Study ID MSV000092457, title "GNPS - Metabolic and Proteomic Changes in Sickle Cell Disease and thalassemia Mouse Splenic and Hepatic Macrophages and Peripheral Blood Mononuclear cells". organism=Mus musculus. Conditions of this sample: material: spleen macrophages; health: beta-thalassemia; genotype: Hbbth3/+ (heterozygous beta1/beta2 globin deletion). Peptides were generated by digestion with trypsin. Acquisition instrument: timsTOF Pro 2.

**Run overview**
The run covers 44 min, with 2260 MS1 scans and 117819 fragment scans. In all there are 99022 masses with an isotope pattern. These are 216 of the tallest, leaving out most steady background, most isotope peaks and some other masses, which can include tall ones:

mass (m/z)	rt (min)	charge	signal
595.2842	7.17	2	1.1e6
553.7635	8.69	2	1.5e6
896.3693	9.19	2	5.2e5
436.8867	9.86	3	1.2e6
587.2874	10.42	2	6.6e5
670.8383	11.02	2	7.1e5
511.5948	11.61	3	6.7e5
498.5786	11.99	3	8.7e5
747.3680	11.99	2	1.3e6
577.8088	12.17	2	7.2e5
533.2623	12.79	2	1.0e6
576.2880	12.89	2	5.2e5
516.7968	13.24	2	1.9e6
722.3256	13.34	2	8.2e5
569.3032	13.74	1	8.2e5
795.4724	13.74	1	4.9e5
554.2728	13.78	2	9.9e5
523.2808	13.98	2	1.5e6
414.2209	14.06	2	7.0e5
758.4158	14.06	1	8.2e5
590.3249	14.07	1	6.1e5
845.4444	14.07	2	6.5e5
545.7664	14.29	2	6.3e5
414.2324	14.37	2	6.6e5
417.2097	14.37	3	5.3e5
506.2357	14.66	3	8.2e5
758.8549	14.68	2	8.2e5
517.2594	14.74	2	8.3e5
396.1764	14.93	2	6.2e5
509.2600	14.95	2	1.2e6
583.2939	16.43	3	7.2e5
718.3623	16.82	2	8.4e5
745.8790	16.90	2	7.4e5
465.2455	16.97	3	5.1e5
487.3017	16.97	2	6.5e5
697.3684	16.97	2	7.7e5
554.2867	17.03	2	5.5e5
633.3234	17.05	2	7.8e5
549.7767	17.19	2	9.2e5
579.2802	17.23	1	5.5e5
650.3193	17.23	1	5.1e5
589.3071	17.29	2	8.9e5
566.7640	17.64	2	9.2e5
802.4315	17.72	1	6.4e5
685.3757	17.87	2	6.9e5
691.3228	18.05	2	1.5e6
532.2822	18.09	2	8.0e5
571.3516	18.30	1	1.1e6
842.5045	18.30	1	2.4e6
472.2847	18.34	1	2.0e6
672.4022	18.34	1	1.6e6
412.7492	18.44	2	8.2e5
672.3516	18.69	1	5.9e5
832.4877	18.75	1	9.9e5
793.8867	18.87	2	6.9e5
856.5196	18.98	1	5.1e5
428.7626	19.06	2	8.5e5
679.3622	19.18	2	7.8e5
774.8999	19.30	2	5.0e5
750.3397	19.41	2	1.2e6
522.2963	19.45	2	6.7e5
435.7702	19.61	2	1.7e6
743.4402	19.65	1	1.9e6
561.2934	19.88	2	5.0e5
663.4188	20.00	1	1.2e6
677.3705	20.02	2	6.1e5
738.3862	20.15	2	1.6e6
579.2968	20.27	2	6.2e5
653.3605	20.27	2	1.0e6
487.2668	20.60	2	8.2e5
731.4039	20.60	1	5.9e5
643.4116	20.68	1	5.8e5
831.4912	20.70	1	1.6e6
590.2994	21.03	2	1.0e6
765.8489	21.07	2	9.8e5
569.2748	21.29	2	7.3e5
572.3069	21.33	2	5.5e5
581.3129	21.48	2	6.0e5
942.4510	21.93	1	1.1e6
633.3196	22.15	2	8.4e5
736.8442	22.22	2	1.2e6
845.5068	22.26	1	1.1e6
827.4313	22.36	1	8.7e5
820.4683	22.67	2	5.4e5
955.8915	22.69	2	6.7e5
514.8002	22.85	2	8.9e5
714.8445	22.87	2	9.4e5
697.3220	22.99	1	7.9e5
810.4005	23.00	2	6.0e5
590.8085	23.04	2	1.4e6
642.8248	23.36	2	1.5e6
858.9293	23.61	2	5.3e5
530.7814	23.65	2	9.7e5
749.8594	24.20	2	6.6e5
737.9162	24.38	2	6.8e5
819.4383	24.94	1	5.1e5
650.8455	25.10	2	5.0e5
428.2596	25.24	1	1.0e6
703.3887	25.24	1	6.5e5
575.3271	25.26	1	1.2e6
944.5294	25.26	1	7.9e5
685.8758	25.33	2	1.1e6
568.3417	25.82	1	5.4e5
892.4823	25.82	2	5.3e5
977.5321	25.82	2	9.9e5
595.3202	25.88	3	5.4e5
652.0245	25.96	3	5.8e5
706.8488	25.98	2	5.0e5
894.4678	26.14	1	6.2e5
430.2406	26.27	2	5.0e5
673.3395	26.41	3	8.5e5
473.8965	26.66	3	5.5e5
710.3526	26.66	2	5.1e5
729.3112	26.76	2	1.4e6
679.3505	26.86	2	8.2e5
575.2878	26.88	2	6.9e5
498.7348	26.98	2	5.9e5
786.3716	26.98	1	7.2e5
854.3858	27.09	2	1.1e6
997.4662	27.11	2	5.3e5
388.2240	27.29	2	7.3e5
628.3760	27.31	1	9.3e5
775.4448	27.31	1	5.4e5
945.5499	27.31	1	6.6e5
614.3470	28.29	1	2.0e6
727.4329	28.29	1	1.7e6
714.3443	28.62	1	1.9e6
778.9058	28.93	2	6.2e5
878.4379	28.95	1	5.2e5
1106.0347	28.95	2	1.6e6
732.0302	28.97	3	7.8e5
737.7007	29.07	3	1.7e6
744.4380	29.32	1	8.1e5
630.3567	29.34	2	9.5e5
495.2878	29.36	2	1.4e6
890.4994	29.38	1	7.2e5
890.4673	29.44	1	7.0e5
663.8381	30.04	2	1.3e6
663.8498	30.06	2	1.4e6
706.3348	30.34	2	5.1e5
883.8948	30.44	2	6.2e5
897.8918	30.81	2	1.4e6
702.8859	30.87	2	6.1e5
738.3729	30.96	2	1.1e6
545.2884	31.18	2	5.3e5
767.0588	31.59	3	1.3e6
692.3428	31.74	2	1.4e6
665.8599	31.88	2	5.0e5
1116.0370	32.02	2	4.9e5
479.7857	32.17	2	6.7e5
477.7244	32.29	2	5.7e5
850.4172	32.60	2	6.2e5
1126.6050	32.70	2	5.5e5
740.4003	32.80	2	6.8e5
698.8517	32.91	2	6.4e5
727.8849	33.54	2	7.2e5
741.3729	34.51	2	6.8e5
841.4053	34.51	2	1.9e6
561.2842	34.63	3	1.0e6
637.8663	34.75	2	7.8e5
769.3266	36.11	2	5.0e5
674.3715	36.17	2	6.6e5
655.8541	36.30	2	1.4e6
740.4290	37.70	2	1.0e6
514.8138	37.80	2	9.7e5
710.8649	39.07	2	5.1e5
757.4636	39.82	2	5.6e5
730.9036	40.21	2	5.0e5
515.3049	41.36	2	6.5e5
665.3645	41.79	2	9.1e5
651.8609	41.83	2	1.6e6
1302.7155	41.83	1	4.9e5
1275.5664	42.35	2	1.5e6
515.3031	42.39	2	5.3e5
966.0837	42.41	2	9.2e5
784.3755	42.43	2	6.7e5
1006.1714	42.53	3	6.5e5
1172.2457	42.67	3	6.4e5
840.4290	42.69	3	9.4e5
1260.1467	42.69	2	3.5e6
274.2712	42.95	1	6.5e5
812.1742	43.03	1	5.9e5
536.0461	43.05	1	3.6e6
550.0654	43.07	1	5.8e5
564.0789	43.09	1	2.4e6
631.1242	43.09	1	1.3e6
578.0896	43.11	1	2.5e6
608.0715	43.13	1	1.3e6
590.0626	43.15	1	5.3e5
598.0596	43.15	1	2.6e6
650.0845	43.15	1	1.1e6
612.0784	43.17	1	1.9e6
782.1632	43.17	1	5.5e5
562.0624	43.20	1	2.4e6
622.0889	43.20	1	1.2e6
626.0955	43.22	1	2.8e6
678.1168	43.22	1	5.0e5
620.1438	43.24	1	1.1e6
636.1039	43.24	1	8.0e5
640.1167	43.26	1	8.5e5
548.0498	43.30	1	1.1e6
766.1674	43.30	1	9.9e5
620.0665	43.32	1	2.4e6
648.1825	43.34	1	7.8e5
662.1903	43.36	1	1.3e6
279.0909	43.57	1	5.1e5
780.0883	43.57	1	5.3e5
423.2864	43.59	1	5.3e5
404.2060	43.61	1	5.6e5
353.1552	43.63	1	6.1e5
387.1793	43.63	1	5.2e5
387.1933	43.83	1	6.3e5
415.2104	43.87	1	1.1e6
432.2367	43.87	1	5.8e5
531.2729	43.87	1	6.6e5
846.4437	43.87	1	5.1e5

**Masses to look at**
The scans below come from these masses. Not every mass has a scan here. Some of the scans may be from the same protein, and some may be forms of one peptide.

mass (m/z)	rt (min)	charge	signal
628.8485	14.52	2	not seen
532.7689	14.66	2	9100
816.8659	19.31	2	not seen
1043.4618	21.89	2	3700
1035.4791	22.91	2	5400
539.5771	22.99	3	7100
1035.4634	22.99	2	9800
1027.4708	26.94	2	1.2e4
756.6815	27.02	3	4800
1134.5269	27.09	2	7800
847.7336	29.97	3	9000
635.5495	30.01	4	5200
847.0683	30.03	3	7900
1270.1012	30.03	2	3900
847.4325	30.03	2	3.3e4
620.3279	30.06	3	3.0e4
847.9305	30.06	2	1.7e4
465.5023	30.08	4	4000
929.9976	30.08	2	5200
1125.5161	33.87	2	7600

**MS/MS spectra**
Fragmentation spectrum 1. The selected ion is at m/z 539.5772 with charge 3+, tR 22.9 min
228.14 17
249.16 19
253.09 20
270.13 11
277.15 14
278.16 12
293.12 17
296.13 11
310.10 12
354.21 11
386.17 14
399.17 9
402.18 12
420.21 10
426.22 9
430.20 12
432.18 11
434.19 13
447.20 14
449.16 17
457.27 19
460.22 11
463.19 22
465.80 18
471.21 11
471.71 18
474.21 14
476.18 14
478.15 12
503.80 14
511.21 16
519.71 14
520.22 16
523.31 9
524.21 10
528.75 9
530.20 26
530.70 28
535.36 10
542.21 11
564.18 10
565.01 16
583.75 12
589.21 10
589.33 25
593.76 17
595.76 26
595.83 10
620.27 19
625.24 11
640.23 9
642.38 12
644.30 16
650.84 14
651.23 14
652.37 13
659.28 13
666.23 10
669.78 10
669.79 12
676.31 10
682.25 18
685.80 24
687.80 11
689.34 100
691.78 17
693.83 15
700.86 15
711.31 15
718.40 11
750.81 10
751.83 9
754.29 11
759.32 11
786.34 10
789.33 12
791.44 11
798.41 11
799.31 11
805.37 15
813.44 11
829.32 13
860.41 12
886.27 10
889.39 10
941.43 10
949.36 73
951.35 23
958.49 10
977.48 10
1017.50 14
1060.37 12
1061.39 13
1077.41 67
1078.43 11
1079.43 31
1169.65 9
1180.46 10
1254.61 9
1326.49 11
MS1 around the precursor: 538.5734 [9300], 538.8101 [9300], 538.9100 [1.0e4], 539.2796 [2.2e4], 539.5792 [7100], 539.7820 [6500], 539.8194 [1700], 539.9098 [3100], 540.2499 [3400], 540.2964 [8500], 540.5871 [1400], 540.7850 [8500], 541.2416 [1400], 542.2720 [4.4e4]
Labelled peaks: y6 = 689.34 | y8 +HD = 941.43 | y8++ = 471.21 | y11++ +WEN = 685.80 | y12++ +F = 759.32 | b5 = 676.31 | y4-NH3 = 474.21 | y7-H2O = 786.34 | y9-NH3++ = 519.71 | y10-H2O++ = 583.75 | y12-NH3++ = 750.81 | b5-NH3 = 659.28 | y9-NH3++ 13C = 520.22
Assignment: VFWENHDPTQGMR (90%)

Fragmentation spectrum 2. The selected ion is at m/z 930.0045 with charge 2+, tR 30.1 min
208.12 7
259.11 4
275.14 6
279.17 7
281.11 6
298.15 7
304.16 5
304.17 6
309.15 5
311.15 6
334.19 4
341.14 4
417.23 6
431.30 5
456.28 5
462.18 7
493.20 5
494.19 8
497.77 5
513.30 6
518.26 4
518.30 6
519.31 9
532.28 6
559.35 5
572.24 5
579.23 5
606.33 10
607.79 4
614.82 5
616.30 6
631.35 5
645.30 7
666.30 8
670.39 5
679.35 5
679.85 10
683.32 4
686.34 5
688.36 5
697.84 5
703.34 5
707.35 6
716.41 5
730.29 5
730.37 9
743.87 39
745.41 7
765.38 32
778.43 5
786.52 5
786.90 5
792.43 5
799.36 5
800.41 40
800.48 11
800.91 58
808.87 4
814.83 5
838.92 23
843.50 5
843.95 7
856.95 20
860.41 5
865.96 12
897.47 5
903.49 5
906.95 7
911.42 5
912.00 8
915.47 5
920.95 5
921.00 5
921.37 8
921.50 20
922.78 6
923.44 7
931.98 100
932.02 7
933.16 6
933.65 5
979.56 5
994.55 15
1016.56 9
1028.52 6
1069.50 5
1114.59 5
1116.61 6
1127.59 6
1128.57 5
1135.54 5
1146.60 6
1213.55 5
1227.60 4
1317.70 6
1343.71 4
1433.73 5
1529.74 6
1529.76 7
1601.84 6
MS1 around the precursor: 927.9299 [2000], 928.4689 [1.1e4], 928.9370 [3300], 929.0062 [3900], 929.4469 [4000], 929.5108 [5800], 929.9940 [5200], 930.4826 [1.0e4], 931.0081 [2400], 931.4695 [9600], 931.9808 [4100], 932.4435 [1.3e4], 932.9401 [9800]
Labelled peaks: y5 = 631.35 | y6 +F = 778.43 | b4 = 518.30 | b8 = 994.55 | b10++ +SF = 614.82 | b11++ +E = 679.35 | b12++ +E = 743.87 | b13++ +L = 800.41 | b14++ +L = 856.95 | b9-H2O++ = 532.28 | p-H2O++ = 921.00 | p-NH3++ = 921.50 | b13++ 13C = 800.91
Assignment: VVYRPEHISFEELLK (99%)

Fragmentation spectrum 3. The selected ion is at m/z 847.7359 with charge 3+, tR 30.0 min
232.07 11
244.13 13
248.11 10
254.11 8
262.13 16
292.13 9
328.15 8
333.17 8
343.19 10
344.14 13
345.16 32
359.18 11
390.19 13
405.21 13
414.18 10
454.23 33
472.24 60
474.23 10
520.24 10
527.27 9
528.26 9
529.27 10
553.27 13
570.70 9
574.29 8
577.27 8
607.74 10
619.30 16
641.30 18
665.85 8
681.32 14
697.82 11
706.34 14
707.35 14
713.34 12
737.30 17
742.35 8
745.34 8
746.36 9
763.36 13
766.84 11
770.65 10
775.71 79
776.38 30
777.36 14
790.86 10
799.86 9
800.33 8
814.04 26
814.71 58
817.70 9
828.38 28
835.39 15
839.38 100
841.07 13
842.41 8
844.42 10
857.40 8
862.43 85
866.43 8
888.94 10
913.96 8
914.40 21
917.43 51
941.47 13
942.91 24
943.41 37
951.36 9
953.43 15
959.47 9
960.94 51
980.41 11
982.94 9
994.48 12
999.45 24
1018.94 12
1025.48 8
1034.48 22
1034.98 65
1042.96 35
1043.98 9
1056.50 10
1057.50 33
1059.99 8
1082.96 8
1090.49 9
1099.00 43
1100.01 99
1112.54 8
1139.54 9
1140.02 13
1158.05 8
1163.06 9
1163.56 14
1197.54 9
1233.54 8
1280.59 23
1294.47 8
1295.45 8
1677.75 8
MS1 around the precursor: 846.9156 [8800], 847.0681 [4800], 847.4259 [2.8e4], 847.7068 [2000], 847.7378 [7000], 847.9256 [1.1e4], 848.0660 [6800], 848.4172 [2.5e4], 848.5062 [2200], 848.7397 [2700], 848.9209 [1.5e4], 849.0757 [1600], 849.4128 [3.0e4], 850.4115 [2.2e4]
Labelled peaks: y3 +QDK = 390.19 | y4 +Y = 553.27 | y5 +Q = 681.32 | y6 +F = 828.38 | y7 +I = 941.47 | y8 +D = 1056.50 | y10 +SH = 1280.59 | y11++ +N = 697.82 | y12++ +W = 790.86 | y13 +P = 1677.75 | y13++ = 839.38 | y15++ +GV = 917.43 | y16++ +S = 960.94 | y17++ +F = 1034.48 | y18++ +E = 1099.00 | y19++ +K = 1163.06 | y20+++ +D = 814.04 | b3 +VDK = 343.19 | b4 +E = 472.24 | b5 +F = 619.30 | b6 +S = 706.34 | b7 +G = 763.36 | b8 +V = 862.43 | b9 +P = 959.47 | b13++ = 742.35 | b14++ +D = 799.86 | b19++ = 1139.54 | y2-H2O = 244.13 | y8-NH3++ = 520.24 | y17-H2O++ = 1025.48 | y18-NH3++ = 1090.49 | b4-H2O = 454.23 | b6-NH3++ = 345.16 | b7-H2O = 745.34 | b8-H2O = 844.42 | p-H2O+++ = 841.07 | internal QY = 292.13 | internal KEF = 405.21 | internal PWNSHD = 737.30 | b6 13C = 707.35 | y17++ 13C = 1034.98 | y8 13C = 1057.50 | y19++ 13C = 1163.56
Assignment: VDKEFSGVPWNSHDIFQYQDK as its M+2 isotope (99%)

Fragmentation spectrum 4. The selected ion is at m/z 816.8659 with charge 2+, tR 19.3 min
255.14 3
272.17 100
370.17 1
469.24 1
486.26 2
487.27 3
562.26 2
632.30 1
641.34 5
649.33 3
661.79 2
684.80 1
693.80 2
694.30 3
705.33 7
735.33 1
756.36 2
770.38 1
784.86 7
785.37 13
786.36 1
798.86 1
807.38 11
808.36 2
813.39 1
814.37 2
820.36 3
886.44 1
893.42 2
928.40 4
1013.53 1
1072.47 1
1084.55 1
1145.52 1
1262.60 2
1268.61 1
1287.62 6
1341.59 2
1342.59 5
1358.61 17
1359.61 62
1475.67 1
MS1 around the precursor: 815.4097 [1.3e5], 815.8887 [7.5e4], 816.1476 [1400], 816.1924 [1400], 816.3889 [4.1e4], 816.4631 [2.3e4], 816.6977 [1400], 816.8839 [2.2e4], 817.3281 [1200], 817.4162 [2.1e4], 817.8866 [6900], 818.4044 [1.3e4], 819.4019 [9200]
Labelled peaks: y6 = 705.33 | y7 +D = 820.36 | y11++ = 693.80 | b4 = 562.26 | b7 +NHD = 928.40 | y6-CH4SO = 641.34 | y7-CH4SO = 756.36 | y8-CH4SO = 893.42 | y11-CH4SO++ = 661.79 | p-CH4SO++ = 784.86 | p-NH3++ = 808.36 | y11++ 13C = 694.30 | p-CH4SO++ 13C = 785.37
Assignment: VFWENHDPTQGM[Oxidation]R (90%)

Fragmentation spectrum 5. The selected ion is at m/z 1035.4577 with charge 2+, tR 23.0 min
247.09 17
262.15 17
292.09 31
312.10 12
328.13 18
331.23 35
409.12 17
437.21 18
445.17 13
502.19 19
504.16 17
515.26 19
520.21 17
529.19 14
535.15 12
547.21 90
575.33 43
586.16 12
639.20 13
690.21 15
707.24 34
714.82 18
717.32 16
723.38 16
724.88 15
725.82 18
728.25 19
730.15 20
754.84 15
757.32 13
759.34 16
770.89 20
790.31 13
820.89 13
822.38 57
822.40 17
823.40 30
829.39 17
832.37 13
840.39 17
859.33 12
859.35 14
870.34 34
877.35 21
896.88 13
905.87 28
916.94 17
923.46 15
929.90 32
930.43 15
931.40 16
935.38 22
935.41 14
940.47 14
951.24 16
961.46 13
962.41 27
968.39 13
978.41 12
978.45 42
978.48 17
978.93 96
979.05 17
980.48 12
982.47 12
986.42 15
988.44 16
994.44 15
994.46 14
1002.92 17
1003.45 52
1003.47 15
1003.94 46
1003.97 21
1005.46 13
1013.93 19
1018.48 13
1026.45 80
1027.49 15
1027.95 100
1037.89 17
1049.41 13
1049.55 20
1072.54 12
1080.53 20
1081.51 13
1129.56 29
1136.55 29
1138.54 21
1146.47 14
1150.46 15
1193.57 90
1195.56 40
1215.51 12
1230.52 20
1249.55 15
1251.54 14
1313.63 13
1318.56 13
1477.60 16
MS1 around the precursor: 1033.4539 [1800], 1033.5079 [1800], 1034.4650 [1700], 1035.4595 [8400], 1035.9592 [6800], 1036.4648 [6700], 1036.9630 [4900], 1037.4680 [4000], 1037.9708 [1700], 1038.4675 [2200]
Labelled peaks: y3 +AIK = 331.23 | y5 +PM[Oxidation] = 575.33 | y7 +SC[Carbamidomethyl] = 822.38 | y9 +GV = 978.48 | y11 +GT = 1136.55 | y12 +G = 1193.57 | y18++ = 929.90 | y19++ +P = 978.45 | b5 = 547.21 | b6 +C[Carbamidomethyl] = 707.24 | b8 +GL = 877.35 | y9-NH3 = 961.46 | y11-CH4SO = 1072.54 | y12-CH4SO = 1129.56 | b5-H2O = 529.19 | b6-NH3 = 690.21 | b8-H2O = 859.33 | b13-H2O = 1230.52 | b14-NH3 = 1318.56 | b15-H2O = 1477.60 | p-CH4SO++ = 1003.45 | p-H2O++ = 1026.45
Assignment: NPDGYC[Carbamidomethyl]GLGGTGVSC[Carbamidomethyl]PM[Oxidation]AIK (99%)

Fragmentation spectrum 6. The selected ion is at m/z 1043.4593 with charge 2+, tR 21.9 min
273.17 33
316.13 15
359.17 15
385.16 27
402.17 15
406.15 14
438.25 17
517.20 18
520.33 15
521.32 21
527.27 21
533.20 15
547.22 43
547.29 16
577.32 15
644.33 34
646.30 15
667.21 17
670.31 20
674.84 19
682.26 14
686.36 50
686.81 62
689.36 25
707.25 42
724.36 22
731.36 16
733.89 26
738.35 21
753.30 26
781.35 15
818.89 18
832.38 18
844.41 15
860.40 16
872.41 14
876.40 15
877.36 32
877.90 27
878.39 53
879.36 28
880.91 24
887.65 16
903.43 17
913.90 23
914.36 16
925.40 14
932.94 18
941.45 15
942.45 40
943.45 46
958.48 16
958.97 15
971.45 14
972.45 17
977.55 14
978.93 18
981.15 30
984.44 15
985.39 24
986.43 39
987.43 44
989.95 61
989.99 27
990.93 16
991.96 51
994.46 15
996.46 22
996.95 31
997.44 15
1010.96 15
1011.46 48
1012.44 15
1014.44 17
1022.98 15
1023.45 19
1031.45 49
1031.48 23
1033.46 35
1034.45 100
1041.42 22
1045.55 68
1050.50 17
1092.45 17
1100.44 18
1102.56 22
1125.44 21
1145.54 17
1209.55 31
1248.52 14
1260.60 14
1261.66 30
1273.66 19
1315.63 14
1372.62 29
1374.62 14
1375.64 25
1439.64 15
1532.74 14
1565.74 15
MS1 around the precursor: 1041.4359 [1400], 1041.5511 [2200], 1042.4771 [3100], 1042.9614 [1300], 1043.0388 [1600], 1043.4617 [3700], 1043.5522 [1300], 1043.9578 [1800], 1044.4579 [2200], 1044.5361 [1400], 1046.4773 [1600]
Labelled peaks: no assignments
Assignment: no peptide assigned

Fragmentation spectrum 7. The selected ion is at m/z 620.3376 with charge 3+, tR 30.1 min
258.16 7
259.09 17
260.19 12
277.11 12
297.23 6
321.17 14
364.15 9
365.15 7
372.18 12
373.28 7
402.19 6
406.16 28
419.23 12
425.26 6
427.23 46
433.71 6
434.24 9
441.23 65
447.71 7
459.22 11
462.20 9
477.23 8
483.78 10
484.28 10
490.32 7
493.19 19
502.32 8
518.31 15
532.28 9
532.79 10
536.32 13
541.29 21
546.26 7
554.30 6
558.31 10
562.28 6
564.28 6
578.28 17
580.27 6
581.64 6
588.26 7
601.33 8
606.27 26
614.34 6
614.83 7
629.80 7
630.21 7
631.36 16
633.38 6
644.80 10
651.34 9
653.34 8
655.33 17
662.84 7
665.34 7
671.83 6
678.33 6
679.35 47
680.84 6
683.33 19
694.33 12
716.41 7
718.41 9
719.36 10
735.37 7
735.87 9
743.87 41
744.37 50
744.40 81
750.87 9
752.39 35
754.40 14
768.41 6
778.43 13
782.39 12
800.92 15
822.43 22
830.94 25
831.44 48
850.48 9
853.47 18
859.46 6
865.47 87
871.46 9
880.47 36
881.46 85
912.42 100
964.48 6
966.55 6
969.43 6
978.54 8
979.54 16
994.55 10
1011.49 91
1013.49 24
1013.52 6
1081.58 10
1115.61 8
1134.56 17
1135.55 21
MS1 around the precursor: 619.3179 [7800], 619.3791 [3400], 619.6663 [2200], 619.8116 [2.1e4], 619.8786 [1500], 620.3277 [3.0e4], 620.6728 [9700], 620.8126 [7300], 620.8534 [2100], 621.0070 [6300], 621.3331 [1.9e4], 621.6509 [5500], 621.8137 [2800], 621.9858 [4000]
The same neutral mass as scan 2, in a different charge state and at about the same time. Shared peaks include scan 2's b4, b8, b10++, b11++, b12++, y5 and y6.
Labelled peaks: y2 +LK = 260.19 | y3 +L = 373.28 | y4 +E = 502.32 | y5 +E = 631.36 | y6 +F = 778.43 | y7 +S = 865.47 | y8 +I = 978.54 | y9 +H = 1115.61 | y9++ = 558.31 | y13++ = 830.94 | y13+++ = 554.30 | y14++ +V = 880.47 | b4 = 518.31 | b6 +PE = 744.40 | b7 +H = 881.46 | b7++ = 441.23 | b8 +I = 994.55 | b9 +S = 1081.58 | b9++ = 541.29 | b10++ +F = 614.83 | b11++ +E = 679.35 | b12++ +E = 743.87 | y11-NH3++ = 662.84 | y13-NH3++ = 822.43 | y14-H2O++ = 871.46 | b9-H2O++ = 532.28 | b9-NH3++ = 532.79 | a4 = 490.32 | a6 = 716.41 | a8 = 966.55 | p-H2O+++ = 614.34 | internal SFE = 364.15 | internal EEL = 372.18 | internal FEE = 406.16 | internal ISFE = 477.23 | internal SFEE = 493.19 | internal PEHIS = 564.28 | b12++ 13C = 744.37 | y13++ 13C = 831.44
Assignment: VVYRPEHISFEELLK (99%)
Probably mixed in: NLVC[Carbamidomethyl]TDLFTR/2 at m/z 619.81, with y4 = 536.32 | y6 = 752.39 | y7 = 912.42 | y8 = 1011.49

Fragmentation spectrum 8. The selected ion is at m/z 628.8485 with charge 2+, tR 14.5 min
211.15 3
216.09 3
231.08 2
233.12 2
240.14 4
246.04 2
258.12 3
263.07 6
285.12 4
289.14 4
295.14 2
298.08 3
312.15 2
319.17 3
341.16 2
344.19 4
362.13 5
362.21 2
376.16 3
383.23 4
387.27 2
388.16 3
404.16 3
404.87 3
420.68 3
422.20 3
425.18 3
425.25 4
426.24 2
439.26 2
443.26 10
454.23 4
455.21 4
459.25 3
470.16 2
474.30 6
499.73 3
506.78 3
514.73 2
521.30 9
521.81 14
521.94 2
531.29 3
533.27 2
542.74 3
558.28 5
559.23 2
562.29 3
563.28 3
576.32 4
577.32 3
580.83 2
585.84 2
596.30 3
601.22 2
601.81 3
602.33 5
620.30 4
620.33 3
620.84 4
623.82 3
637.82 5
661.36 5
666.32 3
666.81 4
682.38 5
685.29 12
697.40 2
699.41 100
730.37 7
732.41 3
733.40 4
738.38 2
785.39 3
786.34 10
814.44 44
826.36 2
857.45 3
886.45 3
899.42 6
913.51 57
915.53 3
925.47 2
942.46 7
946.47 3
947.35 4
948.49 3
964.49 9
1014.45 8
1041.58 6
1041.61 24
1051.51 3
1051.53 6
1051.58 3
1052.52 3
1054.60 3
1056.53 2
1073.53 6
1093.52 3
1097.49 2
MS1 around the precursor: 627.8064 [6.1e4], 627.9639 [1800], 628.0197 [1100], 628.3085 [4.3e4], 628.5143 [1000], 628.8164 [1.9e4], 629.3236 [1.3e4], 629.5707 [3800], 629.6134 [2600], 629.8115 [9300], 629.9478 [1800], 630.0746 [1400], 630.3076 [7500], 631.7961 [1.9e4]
Labelled peaks: y3 +VIR = 387.27 | y4 +S = 474.30 | y6 +PQ = 699.41 | y7 +D = 814.44 | y8 +V = 913.51 | y9 +K = 1041.61 | y9++ = 521.30 | b2 +SQ = 216.09 | b3 +K = 344.19 | b4 +V = 443.26 | b5 +D = 558.28 | y6-NH3 = 682.38 | y10-H2O++ = 576.32 | b4-H2O = 425.25 | b6-H2O++ = 319.17 | p-NH3++ = 620.33
Assignment: SQKVDPQSVIR (99%)

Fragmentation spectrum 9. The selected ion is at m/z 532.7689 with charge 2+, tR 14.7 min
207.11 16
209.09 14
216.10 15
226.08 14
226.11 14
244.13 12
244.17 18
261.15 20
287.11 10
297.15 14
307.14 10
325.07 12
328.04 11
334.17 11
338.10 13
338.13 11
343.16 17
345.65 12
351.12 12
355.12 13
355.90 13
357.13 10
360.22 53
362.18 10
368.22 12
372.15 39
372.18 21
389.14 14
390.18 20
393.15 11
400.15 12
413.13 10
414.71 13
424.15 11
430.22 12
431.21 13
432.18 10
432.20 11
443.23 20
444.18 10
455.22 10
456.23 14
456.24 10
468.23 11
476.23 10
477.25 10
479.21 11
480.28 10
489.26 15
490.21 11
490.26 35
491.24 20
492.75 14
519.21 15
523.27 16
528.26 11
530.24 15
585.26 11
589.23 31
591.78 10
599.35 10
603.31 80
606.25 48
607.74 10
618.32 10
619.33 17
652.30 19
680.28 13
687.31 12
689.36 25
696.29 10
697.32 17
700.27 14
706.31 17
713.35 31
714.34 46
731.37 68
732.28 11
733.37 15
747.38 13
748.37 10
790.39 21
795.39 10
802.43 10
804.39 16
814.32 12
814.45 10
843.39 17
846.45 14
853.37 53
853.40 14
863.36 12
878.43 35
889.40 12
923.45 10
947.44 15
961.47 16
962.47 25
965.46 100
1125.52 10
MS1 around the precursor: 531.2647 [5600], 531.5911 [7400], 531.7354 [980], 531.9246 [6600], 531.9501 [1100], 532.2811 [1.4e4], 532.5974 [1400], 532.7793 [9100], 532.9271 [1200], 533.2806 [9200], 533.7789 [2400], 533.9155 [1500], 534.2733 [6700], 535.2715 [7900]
Labelled peaks: y2 +NK = 261.15 | y3 +V = 360.22 | y4 +E = 489.26 | y5 +N = 603.31 | y6 +Q = 731.37 | y7 +F = 878.43 | y8 +S = 965.46 | b3 +VSF = 334.17 | b7 = 804.39 | y2-NH3 = 244.13 | y6-H2O = 713.35 | y6-NH3 = 714.34 | y7-NH3++ = 431.21 | y8-H2O = 947.44 | b6-H2O = 687.31 | internal NEV = 343.16 | internal QNE = 372.15 | internal FQNE = 519.21
Assignment: VSFQNEVNK (99%)

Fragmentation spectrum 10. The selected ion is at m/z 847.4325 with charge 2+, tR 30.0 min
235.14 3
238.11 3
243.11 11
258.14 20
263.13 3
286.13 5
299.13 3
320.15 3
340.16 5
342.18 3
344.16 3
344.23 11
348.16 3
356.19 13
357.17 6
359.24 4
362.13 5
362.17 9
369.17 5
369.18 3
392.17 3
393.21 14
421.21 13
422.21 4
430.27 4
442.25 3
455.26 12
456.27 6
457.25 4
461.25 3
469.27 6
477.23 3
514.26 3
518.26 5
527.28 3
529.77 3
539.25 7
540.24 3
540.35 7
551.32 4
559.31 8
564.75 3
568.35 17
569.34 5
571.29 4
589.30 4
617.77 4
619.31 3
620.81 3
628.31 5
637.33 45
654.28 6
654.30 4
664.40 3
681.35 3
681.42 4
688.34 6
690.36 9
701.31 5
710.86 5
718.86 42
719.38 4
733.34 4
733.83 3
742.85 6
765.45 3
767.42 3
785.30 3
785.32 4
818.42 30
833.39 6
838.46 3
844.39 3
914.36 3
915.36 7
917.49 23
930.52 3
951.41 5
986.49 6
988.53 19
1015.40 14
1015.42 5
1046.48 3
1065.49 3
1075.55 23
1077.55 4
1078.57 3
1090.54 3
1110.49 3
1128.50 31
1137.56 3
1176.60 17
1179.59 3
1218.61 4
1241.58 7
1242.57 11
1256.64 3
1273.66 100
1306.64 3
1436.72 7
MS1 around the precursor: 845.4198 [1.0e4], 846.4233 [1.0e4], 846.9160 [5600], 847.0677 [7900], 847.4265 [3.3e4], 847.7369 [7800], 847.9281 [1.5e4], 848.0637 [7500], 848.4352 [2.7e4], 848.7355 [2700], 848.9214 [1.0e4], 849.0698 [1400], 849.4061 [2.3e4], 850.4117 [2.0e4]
Labelled peaks: y3 +ALR = 359.24 | y4 +A = 430.27 | y5 +E = 559.31 | y6 +M = 690.36 | y7 +Q = 818.42 | y8 +V = 917.49 | y9 +A = 988.53 | y10 +S = 1075.55 | y11 +T = 1176.60 | y12 +P = 1273.66 | y12++ = 637.33 | y13 +Y = 1436.72 | y13++ = 718.86 | b3 +SAV = 258.14 | b4 +Y = 421.21 | b5 +P = 518.26 | b6 +T = 619.31 | y10-NH3++ = 529.77 | y12-NH3 = 1256.64 | b7-H2O = 688.34 | b10-H2O = 986.49 | a4 = 393.21 | internal PTSA = 357.17
Assignment: SAVYPTSAVQMEAALR (99%)
Probably mixed in: VINQILTEMDGM[Oxidation]STK/2 at m/z 848.42, with b4 = 455.26 | y5 = 539.25 | b5 = 568.35 | y6 = 654.28 | y7 = 785.32 | y8 = 914.36 | y9 = 1015.40 | y10 = 1128.50 | y11 = 1241.58

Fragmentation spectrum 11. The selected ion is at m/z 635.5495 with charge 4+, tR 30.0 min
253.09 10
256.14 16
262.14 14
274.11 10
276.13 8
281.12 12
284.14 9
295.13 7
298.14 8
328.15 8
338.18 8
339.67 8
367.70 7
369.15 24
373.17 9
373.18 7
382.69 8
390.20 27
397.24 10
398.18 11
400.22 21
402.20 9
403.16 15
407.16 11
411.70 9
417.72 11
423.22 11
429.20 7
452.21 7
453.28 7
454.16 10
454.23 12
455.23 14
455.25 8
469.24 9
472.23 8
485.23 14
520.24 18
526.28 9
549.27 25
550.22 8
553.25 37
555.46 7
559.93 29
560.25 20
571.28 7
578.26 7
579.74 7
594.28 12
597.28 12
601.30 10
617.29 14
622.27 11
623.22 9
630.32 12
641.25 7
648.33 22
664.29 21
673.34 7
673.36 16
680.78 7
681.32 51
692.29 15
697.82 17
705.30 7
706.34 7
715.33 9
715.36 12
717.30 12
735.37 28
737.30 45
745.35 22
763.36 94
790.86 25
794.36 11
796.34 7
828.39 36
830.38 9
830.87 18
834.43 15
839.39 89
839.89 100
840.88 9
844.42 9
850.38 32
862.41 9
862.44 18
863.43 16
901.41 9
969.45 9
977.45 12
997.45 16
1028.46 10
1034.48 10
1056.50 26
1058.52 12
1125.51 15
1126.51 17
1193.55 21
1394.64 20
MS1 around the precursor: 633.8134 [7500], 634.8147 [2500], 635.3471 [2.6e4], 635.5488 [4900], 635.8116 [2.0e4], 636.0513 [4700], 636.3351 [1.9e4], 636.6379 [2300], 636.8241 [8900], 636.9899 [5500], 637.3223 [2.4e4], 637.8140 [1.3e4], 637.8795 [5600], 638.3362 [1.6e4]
Labelled peaks: y2 +DK = 262.14 | y3 +Q = 390.20 | y4 +Y = 553.25 | y5 +Q = 681.32 | y6 +F = 828.39 | y8 +DI = 1056.50 | y9 +H = 1193.55 | y9++ = 597.28 | y11 +NS = 1394.64 | y11++ = 697.82 | y12++ +W = 790.86 | y13++ +P = 839.39 | y13+++ = 559.93 | y17++ = 1034.48 | b6 = 706.34 | b7 +G = 763.36 | b8 +V = 862.44 | b11++ +PWN = 630.32 | b15+++ = 571.28 | y3-NH3 = 373.17 | y5-NH3 = 664.29 | y8-NH3++ = 520.24 | y13-H2O++ = 830.38 | y13-NH3++ = 830.87 | b4-H2O = 454.23 | b5-H2O = 601.30 | b7-H2O = 745.35 | b7-H2O++ = 373.18 | b8-H2O = 844.42 | a7 = 735.37 | a8 = 834.43 | internal FQ = 276.13 | internal PW = 284.14 | internal PWN = 398.18 | internal YQD = 407.16 | internal PWNSH = 622.27 | internal PWNSHD = 737.30 | y13++ 13C = 839.89
Assignment: VDKEFSGVPWNSHDIFQYQDK (99%)

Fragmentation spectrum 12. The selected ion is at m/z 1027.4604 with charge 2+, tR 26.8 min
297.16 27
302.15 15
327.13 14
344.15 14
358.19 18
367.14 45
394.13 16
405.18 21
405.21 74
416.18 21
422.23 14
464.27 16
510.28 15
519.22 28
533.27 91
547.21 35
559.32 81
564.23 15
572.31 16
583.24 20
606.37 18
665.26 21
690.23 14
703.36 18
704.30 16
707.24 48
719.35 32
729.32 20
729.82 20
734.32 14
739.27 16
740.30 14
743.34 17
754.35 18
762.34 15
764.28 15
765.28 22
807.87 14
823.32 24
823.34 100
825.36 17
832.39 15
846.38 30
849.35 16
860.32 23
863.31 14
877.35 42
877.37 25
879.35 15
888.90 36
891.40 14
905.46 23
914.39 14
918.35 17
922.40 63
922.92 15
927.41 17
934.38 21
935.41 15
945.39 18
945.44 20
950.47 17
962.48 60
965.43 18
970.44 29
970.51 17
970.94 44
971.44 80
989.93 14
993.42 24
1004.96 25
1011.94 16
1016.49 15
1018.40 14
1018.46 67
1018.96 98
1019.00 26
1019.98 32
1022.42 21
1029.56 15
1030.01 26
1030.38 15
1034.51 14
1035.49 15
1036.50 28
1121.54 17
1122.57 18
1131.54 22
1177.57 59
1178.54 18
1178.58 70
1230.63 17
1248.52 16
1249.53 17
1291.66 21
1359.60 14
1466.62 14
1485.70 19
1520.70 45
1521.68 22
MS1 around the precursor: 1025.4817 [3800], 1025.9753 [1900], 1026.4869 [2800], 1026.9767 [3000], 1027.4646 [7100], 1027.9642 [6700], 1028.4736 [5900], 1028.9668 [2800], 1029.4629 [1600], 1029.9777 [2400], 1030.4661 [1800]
Relative to scan 5, this peptide measures about 15.99 Da lighter. Shared peaks include scan 5's b5, b6 and b8. Moved by the same mass, divided by the ion's charge: that scan's y5 to 559.32, y9 to 962.48, y12 to 1177.57, y19++ to 970.44.
Labelled peaks: y5 = 559.32 | y6 +C[Carbamidomethyl] = 719.35 | y8 +VS = 905.46 | y9 +G = 962.48 | y12 +GGT = 1177.57 | y15++ +C[Carbamidomethyl]GL = 754.35 | y19++ = 970.44 | b3 +NPD = 327.13 | b5 +GY = 547.21 | b6 +C[Carbamidomethyl] = 707.24 | b8 +GL = 877.35 | b9 +G = 934.38 | b13 = 1248.52 | y9-NH3 = 945.44 | b6-NH3 = 690.23 | b8-NH3 = 860.32 | a5 = 519.22 | a8 = 849.35 | p-H2O++ = 1018.46 | p-NH3++ = 1018.96 | y19++ 13C = 970.94 | y19++ 13C2 = 971.44 | y12 13C = 1178.58 | b13 13C = 1249.53
Assignment: NPDGYC[Carbamidomethyl]GLGGTGVSC[Carbamidomethyl]PMAIK (99%)
Probably mixed in: YLQQPDC[Carbamidomethyl]LLVGTNM[Oxidation]DNR/2 at m/z 1026.97, with b3 = 405.21 | b4 = 533.27 | y5 = 665.26 | y7 = 823.34 | y8 = 922.40 | y9 = 1035.49

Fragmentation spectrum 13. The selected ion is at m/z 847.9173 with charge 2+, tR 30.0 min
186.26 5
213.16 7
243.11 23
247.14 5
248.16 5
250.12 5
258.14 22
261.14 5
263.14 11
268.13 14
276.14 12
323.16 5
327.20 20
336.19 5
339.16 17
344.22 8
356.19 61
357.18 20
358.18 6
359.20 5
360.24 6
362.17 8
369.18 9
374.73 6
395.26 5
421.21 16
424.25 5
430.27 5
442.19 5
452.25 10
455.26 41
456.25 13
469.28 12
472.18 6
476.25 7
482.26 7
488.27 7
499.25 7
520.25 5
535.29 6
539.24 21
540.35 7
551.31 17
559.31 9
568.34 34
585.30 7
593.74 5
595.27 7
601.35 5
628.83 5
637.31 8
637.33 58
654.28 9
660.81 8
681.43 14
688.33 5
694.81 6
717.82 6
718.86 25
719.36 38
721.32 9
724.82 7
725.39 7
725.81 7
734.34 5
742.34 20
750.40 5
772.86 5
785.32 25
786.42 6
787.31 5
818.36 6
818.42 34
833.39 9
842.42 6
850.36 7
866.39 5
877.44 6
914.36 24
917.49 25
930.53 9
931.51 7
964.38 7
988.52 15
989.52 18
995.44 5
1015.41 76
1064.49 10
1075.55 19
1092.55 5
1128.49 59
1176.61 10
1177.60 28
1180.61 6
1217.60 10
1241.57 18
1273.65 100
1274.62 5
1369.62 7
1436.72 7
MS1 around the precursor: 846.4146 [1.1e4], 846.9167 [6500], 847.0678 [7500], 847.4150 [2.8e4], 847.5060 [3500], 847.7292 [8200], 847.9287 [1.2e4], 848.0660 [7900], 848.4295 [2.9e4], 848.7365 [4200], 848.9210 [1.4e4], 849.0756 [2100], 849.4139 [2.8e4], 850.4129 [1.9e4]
Labelled peaks: y4 = 430.27 | y5 +E = 559.31 | y7 +QM = 818.42 | y8 +V = 917.49 | y9 +A = 988.52 | y10 +S = 1075.55 | y11 +T = 1176.61 | y12 +P = 1273.65 | y12++ = 637.33 | y13 +Y = 1436.72 | y13++ = 718.86 | b3 +SAV = 258.14 | b4 +Y = 421.21 | b7-H2O = 688.33 | internal YPT = 362.17 | y13++ 13C = 719.36 | y9 13C = 989.52
Assignment: SAVYPTSAVQMEAALR as its M+1 isotope (30%)

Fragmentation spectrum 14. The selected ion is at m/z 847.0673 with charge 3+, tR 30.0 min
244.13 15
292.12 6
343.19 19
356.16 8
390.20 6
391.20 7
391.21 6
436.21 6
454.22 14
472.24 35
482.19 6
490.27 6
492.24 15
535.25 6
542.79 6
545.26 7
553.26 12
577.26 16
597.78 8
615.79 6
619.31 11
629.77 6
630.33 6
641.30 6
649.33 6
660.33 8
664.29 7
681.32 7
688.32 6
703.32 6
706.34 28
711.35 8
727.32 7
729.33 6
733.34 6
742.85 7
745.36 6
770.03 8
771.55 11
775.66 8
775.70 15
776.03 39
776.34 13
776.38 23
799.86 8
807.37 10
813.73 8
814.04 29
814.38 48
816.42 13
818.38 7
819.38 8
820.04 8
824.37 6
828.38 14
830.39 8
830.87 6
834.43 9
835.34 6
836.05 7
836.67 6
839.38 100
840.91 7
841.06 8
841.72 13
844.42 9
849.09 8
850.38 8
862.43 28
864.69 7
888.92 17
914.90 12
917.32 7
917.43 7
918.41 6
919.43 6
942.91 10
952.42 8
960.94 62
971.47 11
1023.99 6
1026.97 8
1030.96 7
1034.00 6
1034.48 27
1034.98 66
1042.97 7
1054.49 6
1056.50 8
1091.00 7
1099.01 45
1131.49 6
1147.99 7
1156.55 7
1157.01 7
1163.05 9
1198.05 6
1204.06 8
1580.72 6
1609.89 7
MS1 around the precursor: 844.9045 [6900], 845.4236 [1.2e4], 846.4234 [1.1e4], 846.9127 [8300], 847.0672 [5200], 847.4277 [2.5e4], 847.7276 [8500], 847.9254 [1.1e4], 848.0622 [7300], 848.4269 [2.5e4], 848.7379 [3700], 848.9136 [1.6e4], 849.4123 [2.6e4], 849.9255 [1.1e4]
The same neutral mass as scan 11, at another charge and at about the same time. The peaks in common include that scan's b8, y3, y4, y5, y6, y8, y13++ and y17++.
Labelled peaks: y3 +QDK = 390.20 | y4 +Y = 553.26 | y5 +Q = 681.32 | y6 +F = 828.38 | y8 +DI = 1056.50 | y12 = 1580.72 | y13++ +P = 839.38 | y14++ +V = 888.92 | y15++ +G = 917.43 | y16++ +S = 960.94 | y17++ +F = 1034.48 | y18++ +E = 1099.01 | y19++ +K = 1163.05 | y19+++ = 775.70 | y20+++ +D = 814.04 | b3 +VDK = 343.19 | b4 +E = 472.24 | b5 +F = 619.31 | b6 +S = 706.34 | b8 +GV = 862.43 | b14++ = 799.86 | y2-H2O = 244.13 | y4-H2O = 535.25 | y5-NH3 = 664.29 | y13-H2O++ = 830.39 | y13-NH3++ = 830.87 | y16-NH3++ = 952.42 | b4-H2O = 454.22 | b6-H2O = 688.32 | b7-H2O = 745.36 | b8-H2O = 844.42 | b13-H2O++ = 733.34 | a8 = 834.43 | p-H2O+++ = 841.06 | internal FSGV = 391.20 | y19+++ 13C = 776.03 | y17++ 13C = 1034.98
Assignment: VDKEFSGVPWNSHDIFQYQDK (99%)

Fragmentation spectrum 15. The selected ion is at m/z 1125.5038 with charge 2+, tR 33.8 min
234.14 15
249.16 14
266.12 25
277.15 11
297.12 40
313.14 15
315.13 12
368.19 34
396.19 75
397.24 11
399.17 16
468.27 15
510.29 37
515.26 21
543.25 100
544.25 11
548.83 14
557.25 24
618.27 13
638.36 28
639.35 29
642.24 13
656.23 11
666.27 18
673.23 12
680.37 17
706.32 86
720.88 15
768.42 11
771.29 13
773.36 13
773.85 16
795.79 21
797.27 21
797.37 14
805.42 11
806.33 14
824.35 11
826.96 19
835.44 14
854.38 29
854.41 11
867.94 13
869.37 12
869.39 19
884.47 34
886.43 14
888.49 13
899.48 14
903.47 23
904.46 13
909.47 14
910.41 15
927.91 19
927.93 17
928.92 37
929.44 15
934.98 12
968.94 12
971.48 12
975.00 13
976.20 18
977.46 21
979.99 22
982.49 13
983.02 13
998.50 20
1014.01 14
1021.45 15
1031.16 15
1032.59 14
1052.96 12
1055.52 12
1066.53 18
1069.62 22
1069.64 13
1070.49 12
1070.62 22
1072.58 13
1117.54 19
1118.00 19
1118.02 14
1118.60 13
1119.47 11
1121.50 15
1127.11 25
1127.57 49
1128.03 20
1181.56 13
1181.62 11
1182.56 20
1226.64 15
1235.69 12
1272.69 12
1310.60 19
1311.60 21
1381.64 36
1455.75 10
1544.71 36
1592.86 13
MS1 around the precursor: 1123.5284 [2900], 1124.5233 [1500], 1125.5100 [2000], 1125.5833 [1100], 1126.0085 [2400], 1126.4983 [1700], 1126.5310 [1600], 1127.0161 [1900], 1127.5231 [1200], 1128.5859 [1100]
Labelled peaks: y4 = 510.29 | y5 +Q = 638.36 | y7 +HQ = 903.47 | y8 +Y = 1066.53 | y9 +D = 1181.56 | y10 +E = 1310.60 | y11 +A = 1381.64 | y12 +Y = 1544.71 | y13++ +Y = 854.38 | y14++ +F = 927.91 | y15++ +V = 977.46 | b3 +[Glu->pyro-Glu]-EGQ = 297.12 | b4 +V = 396.19 | b5 +F = 543.25 | b6 +Y = 706.32 | b7 +Y = 869.39 | y7-NH3 = 886.43 | y15-NH3++ = 968.94 | a5 = 515.26 | internal YHQQ = 557.25 | y10 13C = 1311.60
Assignment: [Glu->pyro-Glu]-EGQVFYYAEDYHQQYLSK (75%)

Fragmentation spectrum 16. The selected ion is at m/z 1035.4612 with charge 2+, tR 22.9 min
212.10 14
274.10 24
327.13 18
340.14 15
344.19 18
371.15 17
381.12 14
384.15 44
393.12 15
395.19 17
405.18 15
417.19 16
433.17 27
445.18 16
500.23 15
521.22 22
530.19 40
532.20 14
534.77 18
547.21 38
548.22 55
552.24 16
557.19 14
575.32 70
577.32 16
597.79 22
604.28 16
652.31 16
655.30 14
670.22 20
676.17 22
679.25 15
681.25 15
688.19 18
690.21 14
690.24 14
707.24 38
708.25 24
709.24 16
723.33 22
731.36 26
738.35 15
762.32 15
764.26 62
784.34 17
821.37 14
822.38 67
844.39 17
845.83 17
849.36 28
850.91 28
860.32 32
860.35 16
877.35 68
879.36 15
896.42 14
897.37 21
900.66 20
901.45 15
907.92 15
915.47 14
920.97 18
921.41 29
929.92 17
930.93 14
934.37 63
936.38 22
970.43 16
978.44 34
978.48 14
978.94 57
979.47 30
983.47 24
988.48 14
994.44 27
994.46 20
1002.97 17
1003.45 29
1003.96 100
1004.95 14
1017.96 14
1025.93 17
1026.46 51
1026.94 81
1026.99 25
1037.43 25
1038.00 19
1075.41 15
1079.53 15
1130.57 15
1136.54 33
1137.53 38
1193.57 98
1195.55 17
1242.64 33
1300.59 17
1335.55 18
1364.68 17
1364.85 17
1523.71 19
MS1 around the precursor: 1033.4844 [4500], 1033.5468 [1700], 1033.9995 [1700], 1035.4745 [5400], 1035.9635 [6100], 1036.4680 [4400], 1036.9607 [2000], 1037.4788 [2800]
The same precursor as scan 5 and at about the same time. Recurring here: scan 5's b8, y5, y7, y9, y11, y12, y18++ and y19++.
Labelled peaks: y5 = 575.32 | y7 +SC[Carbamidomethyl] = 822.38 | y9 +GV = 978.48 | y10 +T = 1079.53 | y11 +G = 1136.54 | y12 +G = 1193.57 | y15 +C[Carbamidomethyl]GL = 1523.71 | y18++ +DGY = 929.92 | y19++ +P = 978.44 | b3 +NPD = 327.13 | b4 +G = 384.15 | b5 +Y = 547.21 | b6 +C[Carbamidomethyl] = 707.24 | b7 +G = 764.26 | b8 +L = 877.35 | b9 +G = 934.37 | b14 = 1335.55 | y18-NH3++ = 921.41 | b5-NH3 = 530.19 | b6-NH3 = 690.21 | b8-NH3 = 860.32 | b11-NH3 = 1075.41 | a6 = 679.25 | a8 = 849.36 | p-CH4SO++ = 1003.45 | p-H2O++ = 1026.46 | p-NH3++ = 1026.94 | y19++ 13C = 978.94
Assignment: NPDGYC[Carbamidomethyl]GLGGTGVSC[Carbamidomethyl]PM[Oxidation]AIK (99%)

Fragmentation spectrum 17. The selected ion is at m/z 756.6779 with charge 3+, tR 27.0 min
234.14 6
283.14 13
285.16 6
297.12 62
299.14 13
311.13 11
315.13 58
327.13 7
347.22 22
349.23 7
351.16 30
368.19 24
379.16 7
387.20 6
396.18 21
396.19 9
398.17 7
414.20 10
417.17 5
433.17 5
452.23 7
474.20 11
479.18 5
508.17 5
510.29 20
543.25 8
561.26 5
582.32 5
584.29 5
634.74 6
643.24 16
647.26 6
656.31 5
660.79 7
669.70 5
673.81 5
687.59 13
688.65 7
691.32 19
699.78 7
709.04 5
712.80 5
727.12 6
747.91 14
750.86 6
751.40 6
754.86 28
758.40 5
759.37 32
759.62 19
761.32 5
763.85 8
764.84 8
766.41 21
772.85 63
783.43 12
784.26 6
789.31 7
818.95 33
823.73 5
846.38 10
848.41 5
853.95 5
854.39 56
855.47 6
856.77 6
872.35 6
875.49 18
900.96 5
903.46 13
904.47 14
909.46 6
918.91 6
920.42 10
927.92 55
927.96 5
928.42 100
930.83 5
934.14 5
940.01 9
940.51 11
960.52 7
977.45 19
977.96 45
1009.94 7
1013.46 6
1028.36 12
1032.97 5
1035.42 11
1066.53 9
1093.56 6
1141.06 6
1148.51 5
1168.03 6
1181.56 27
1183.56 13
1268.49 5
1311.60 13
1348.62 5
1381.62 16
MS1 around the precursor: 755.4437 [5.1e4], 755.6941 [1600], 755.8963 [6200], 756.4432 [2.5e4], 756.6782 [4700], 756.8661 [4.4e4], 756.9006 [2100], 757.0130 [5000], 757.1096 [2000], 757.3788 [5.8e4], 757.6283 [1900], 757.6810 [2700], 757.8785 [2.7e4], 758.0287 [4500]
Labelled peaks: y2 +SK = 234.14 | y3 +L = 347.22 | y4 +Y = 510.29 | y6 +QQ = 766.41 | y7 +H = 903.46 | y7++ = 452.23 | y8 +Y = 1066.53 | y9 +D = 1181.56 | y11 +AE = 1381.62 | y11++ = 691.32 | y12++ +Y = 772.85 | y13++ +Y = 854.39 | y14++ +F = 927.92 | y15++ +V = 977.45 | b3 +EGQ = 315.13 | b4 +V = 414.20 | b5 +F = 561.26 | y12-H2O++ = 763.85 | y14-H2O++ = 918.91 | y16-NH3++ = 1032.97 | b3-H2O = 297.12 | b4-H2O = 396.19 | b5-H2O = 543.25 | internal GQV = 285.16 | internal YYA = 398.17 | internal FYY = 474.20 | internal YAED = 479.18 | y7 13C = 904.47 | y14++ 13C = 928.42
Assignment: EGQVFYYAEDYHQQYLSK (99%)

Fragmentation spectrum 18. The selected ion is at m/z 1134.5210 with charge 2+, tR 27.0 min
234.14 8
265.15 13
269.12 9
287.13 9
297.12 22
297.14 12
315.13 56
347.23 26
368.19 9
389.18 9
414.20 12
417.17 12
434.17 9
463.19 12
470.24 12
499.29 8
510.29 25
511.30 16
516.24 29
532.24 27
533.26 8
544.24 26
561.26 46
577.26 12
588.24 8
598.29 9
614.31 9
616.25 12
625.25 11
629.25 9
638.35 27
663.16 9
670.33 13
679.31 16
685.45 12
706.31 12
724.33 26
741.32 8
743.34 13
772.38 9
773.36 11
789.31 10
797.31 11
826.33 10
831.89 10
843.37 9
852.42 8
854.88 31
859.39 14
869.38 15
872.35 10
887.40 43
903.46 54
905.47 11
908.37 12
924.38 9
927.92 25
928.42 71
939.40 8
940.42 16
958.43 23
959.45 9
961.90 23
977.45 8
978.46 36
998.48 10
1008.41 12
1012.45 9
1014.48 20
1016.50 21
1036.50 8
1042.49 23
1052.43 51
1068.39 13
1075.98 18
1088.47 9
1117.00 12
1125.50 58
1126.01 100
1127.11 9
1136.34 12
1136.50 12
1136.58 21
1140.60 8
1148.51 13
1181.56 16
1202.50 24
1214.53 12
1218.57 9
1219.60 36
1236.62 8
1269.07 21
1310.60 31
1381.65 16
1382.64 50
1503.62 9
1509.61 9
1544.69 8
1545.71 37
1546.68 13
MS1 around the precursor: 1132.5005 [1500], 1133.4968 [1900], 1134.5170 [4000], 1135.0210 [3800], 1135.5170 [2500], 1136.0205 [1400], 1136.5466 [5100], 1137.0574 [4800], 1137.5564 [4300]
Same neutral mass as scan 17, in a different charge state and at about the same time. Recurring here: that scan's y2, y3, y4, y7, y9, y11, y14++ and y15++.
Labelled peaks: y2 +SK = 234.14 | y3 +L = 347.23 | y4 +Y = 510.29 | y5 +Q = 638.35 | y7 +HQ = 903.46 | y9 +DY = 1181.56 | y10 +E = 1310.60 | y11 +A = 1381.65 | y12 +Y = 1544.69 | y14++ +FY = 927.92 | y15++ +V = 977.45 | b3 +EGQ = 315.13 | b4 +V = 414.20 | b5 +F = 561.26 | b6 +Y = 724.33 | b7 +Y = 887.40 | b8 +A = 958.43 | b10 +ED = 1202.50 | b3-H2O = 297.12 | b5-NH3 = 544.24 | b6-H2O = 706.31 | b7-H2O = 869.38 | b8-H2O = 940.42 | a3 = 287.13 | p-H2O++ = 1125.50 | p-NH3++ = 1126.01
Assignment: EGQVFYYAEDYHQQYLSK (99%)

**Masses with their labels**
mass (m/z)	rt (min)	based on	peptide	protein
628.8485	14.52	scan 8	SQKVDPQSVIR	Mmp9
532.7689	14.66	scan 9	VSFQNEVNK	Mmp9
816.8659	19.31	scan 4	VFWENHDPTQGM[Oxidation]R	Msra
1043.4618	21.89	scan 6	unknown	-
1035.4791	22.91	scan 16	NPDGYC[Carbamidomethyl]GLGGTGVSC[Carbamidomethyl]PM[Oxidation]AIK	Msra
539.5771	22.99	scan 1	VFWENHDPTQGMR	Msra
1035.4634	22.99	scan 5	NPDGYC[Carbamidomethyl]GLGGTGVSC[Carbamidomethyl]PM[Oxidation]AIK	Msra
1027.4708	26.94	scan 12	NPDGYC[Carbamidomethyl]GLGGTGVSC[Carbamidomethyl]PMAIK	Msra
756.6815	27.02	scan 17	EGQVFYYAEDYHQQYLSK	Msra
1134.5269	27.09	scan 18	EGQVFYYAEDYHQQYLSK	Msra
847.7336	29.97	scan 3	VDKEFSGVPWNSHDIFQYQDK as its M+2 isotope	Mmp9
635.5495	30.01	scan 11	VDKEFSGVPWNSHDIFQYQDK	Mmp9
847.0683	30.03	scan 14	VDKEFSGVPWNSHDIFQYQDK	Mmp9
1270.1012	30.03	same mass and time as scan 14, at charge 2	VDKEFSGVPWNSHDIFQYQDK	Mmp9
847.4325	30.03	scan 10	SAVYPTSAVQMEAALR	Msra
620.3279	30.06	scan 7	VVYRPEHISFEELLK	Msra
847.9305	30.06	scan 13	SAVYPTSAVQMEAALR as its M+1 isotope (only a guess)	Msra, if the peptide is right
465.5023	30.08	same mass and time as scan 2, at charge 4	VVYRPEHISFEELLK	Msra
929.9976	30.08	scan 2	VVYRPEHISFEELLK	Msra
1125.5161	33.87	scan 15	[Glu->pyro-Glu]-EGQVFYYAEDYHQQYLSK (uncertain)	Msra, if the peptide is right

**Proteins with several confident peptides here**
- Scans 1, 2, 4, 5, 7, 10, 12, 16, 17 and 18: 5 peptides of Mitochondrial peptide methionine sulfoxide reductase (Msra, Q9D6Y7). These scans cover residues 119-146, 157-172 and 195-232 of its 233 residues. Scans 13 and 15 may belong here too.
- Scans 3, 8, 9, 11 and 14: 3 peptides of Matrix metalloproteinase-9 (Mmp9, P41245). These scans cover residues 657-688 and 700-708 of its 730 residues.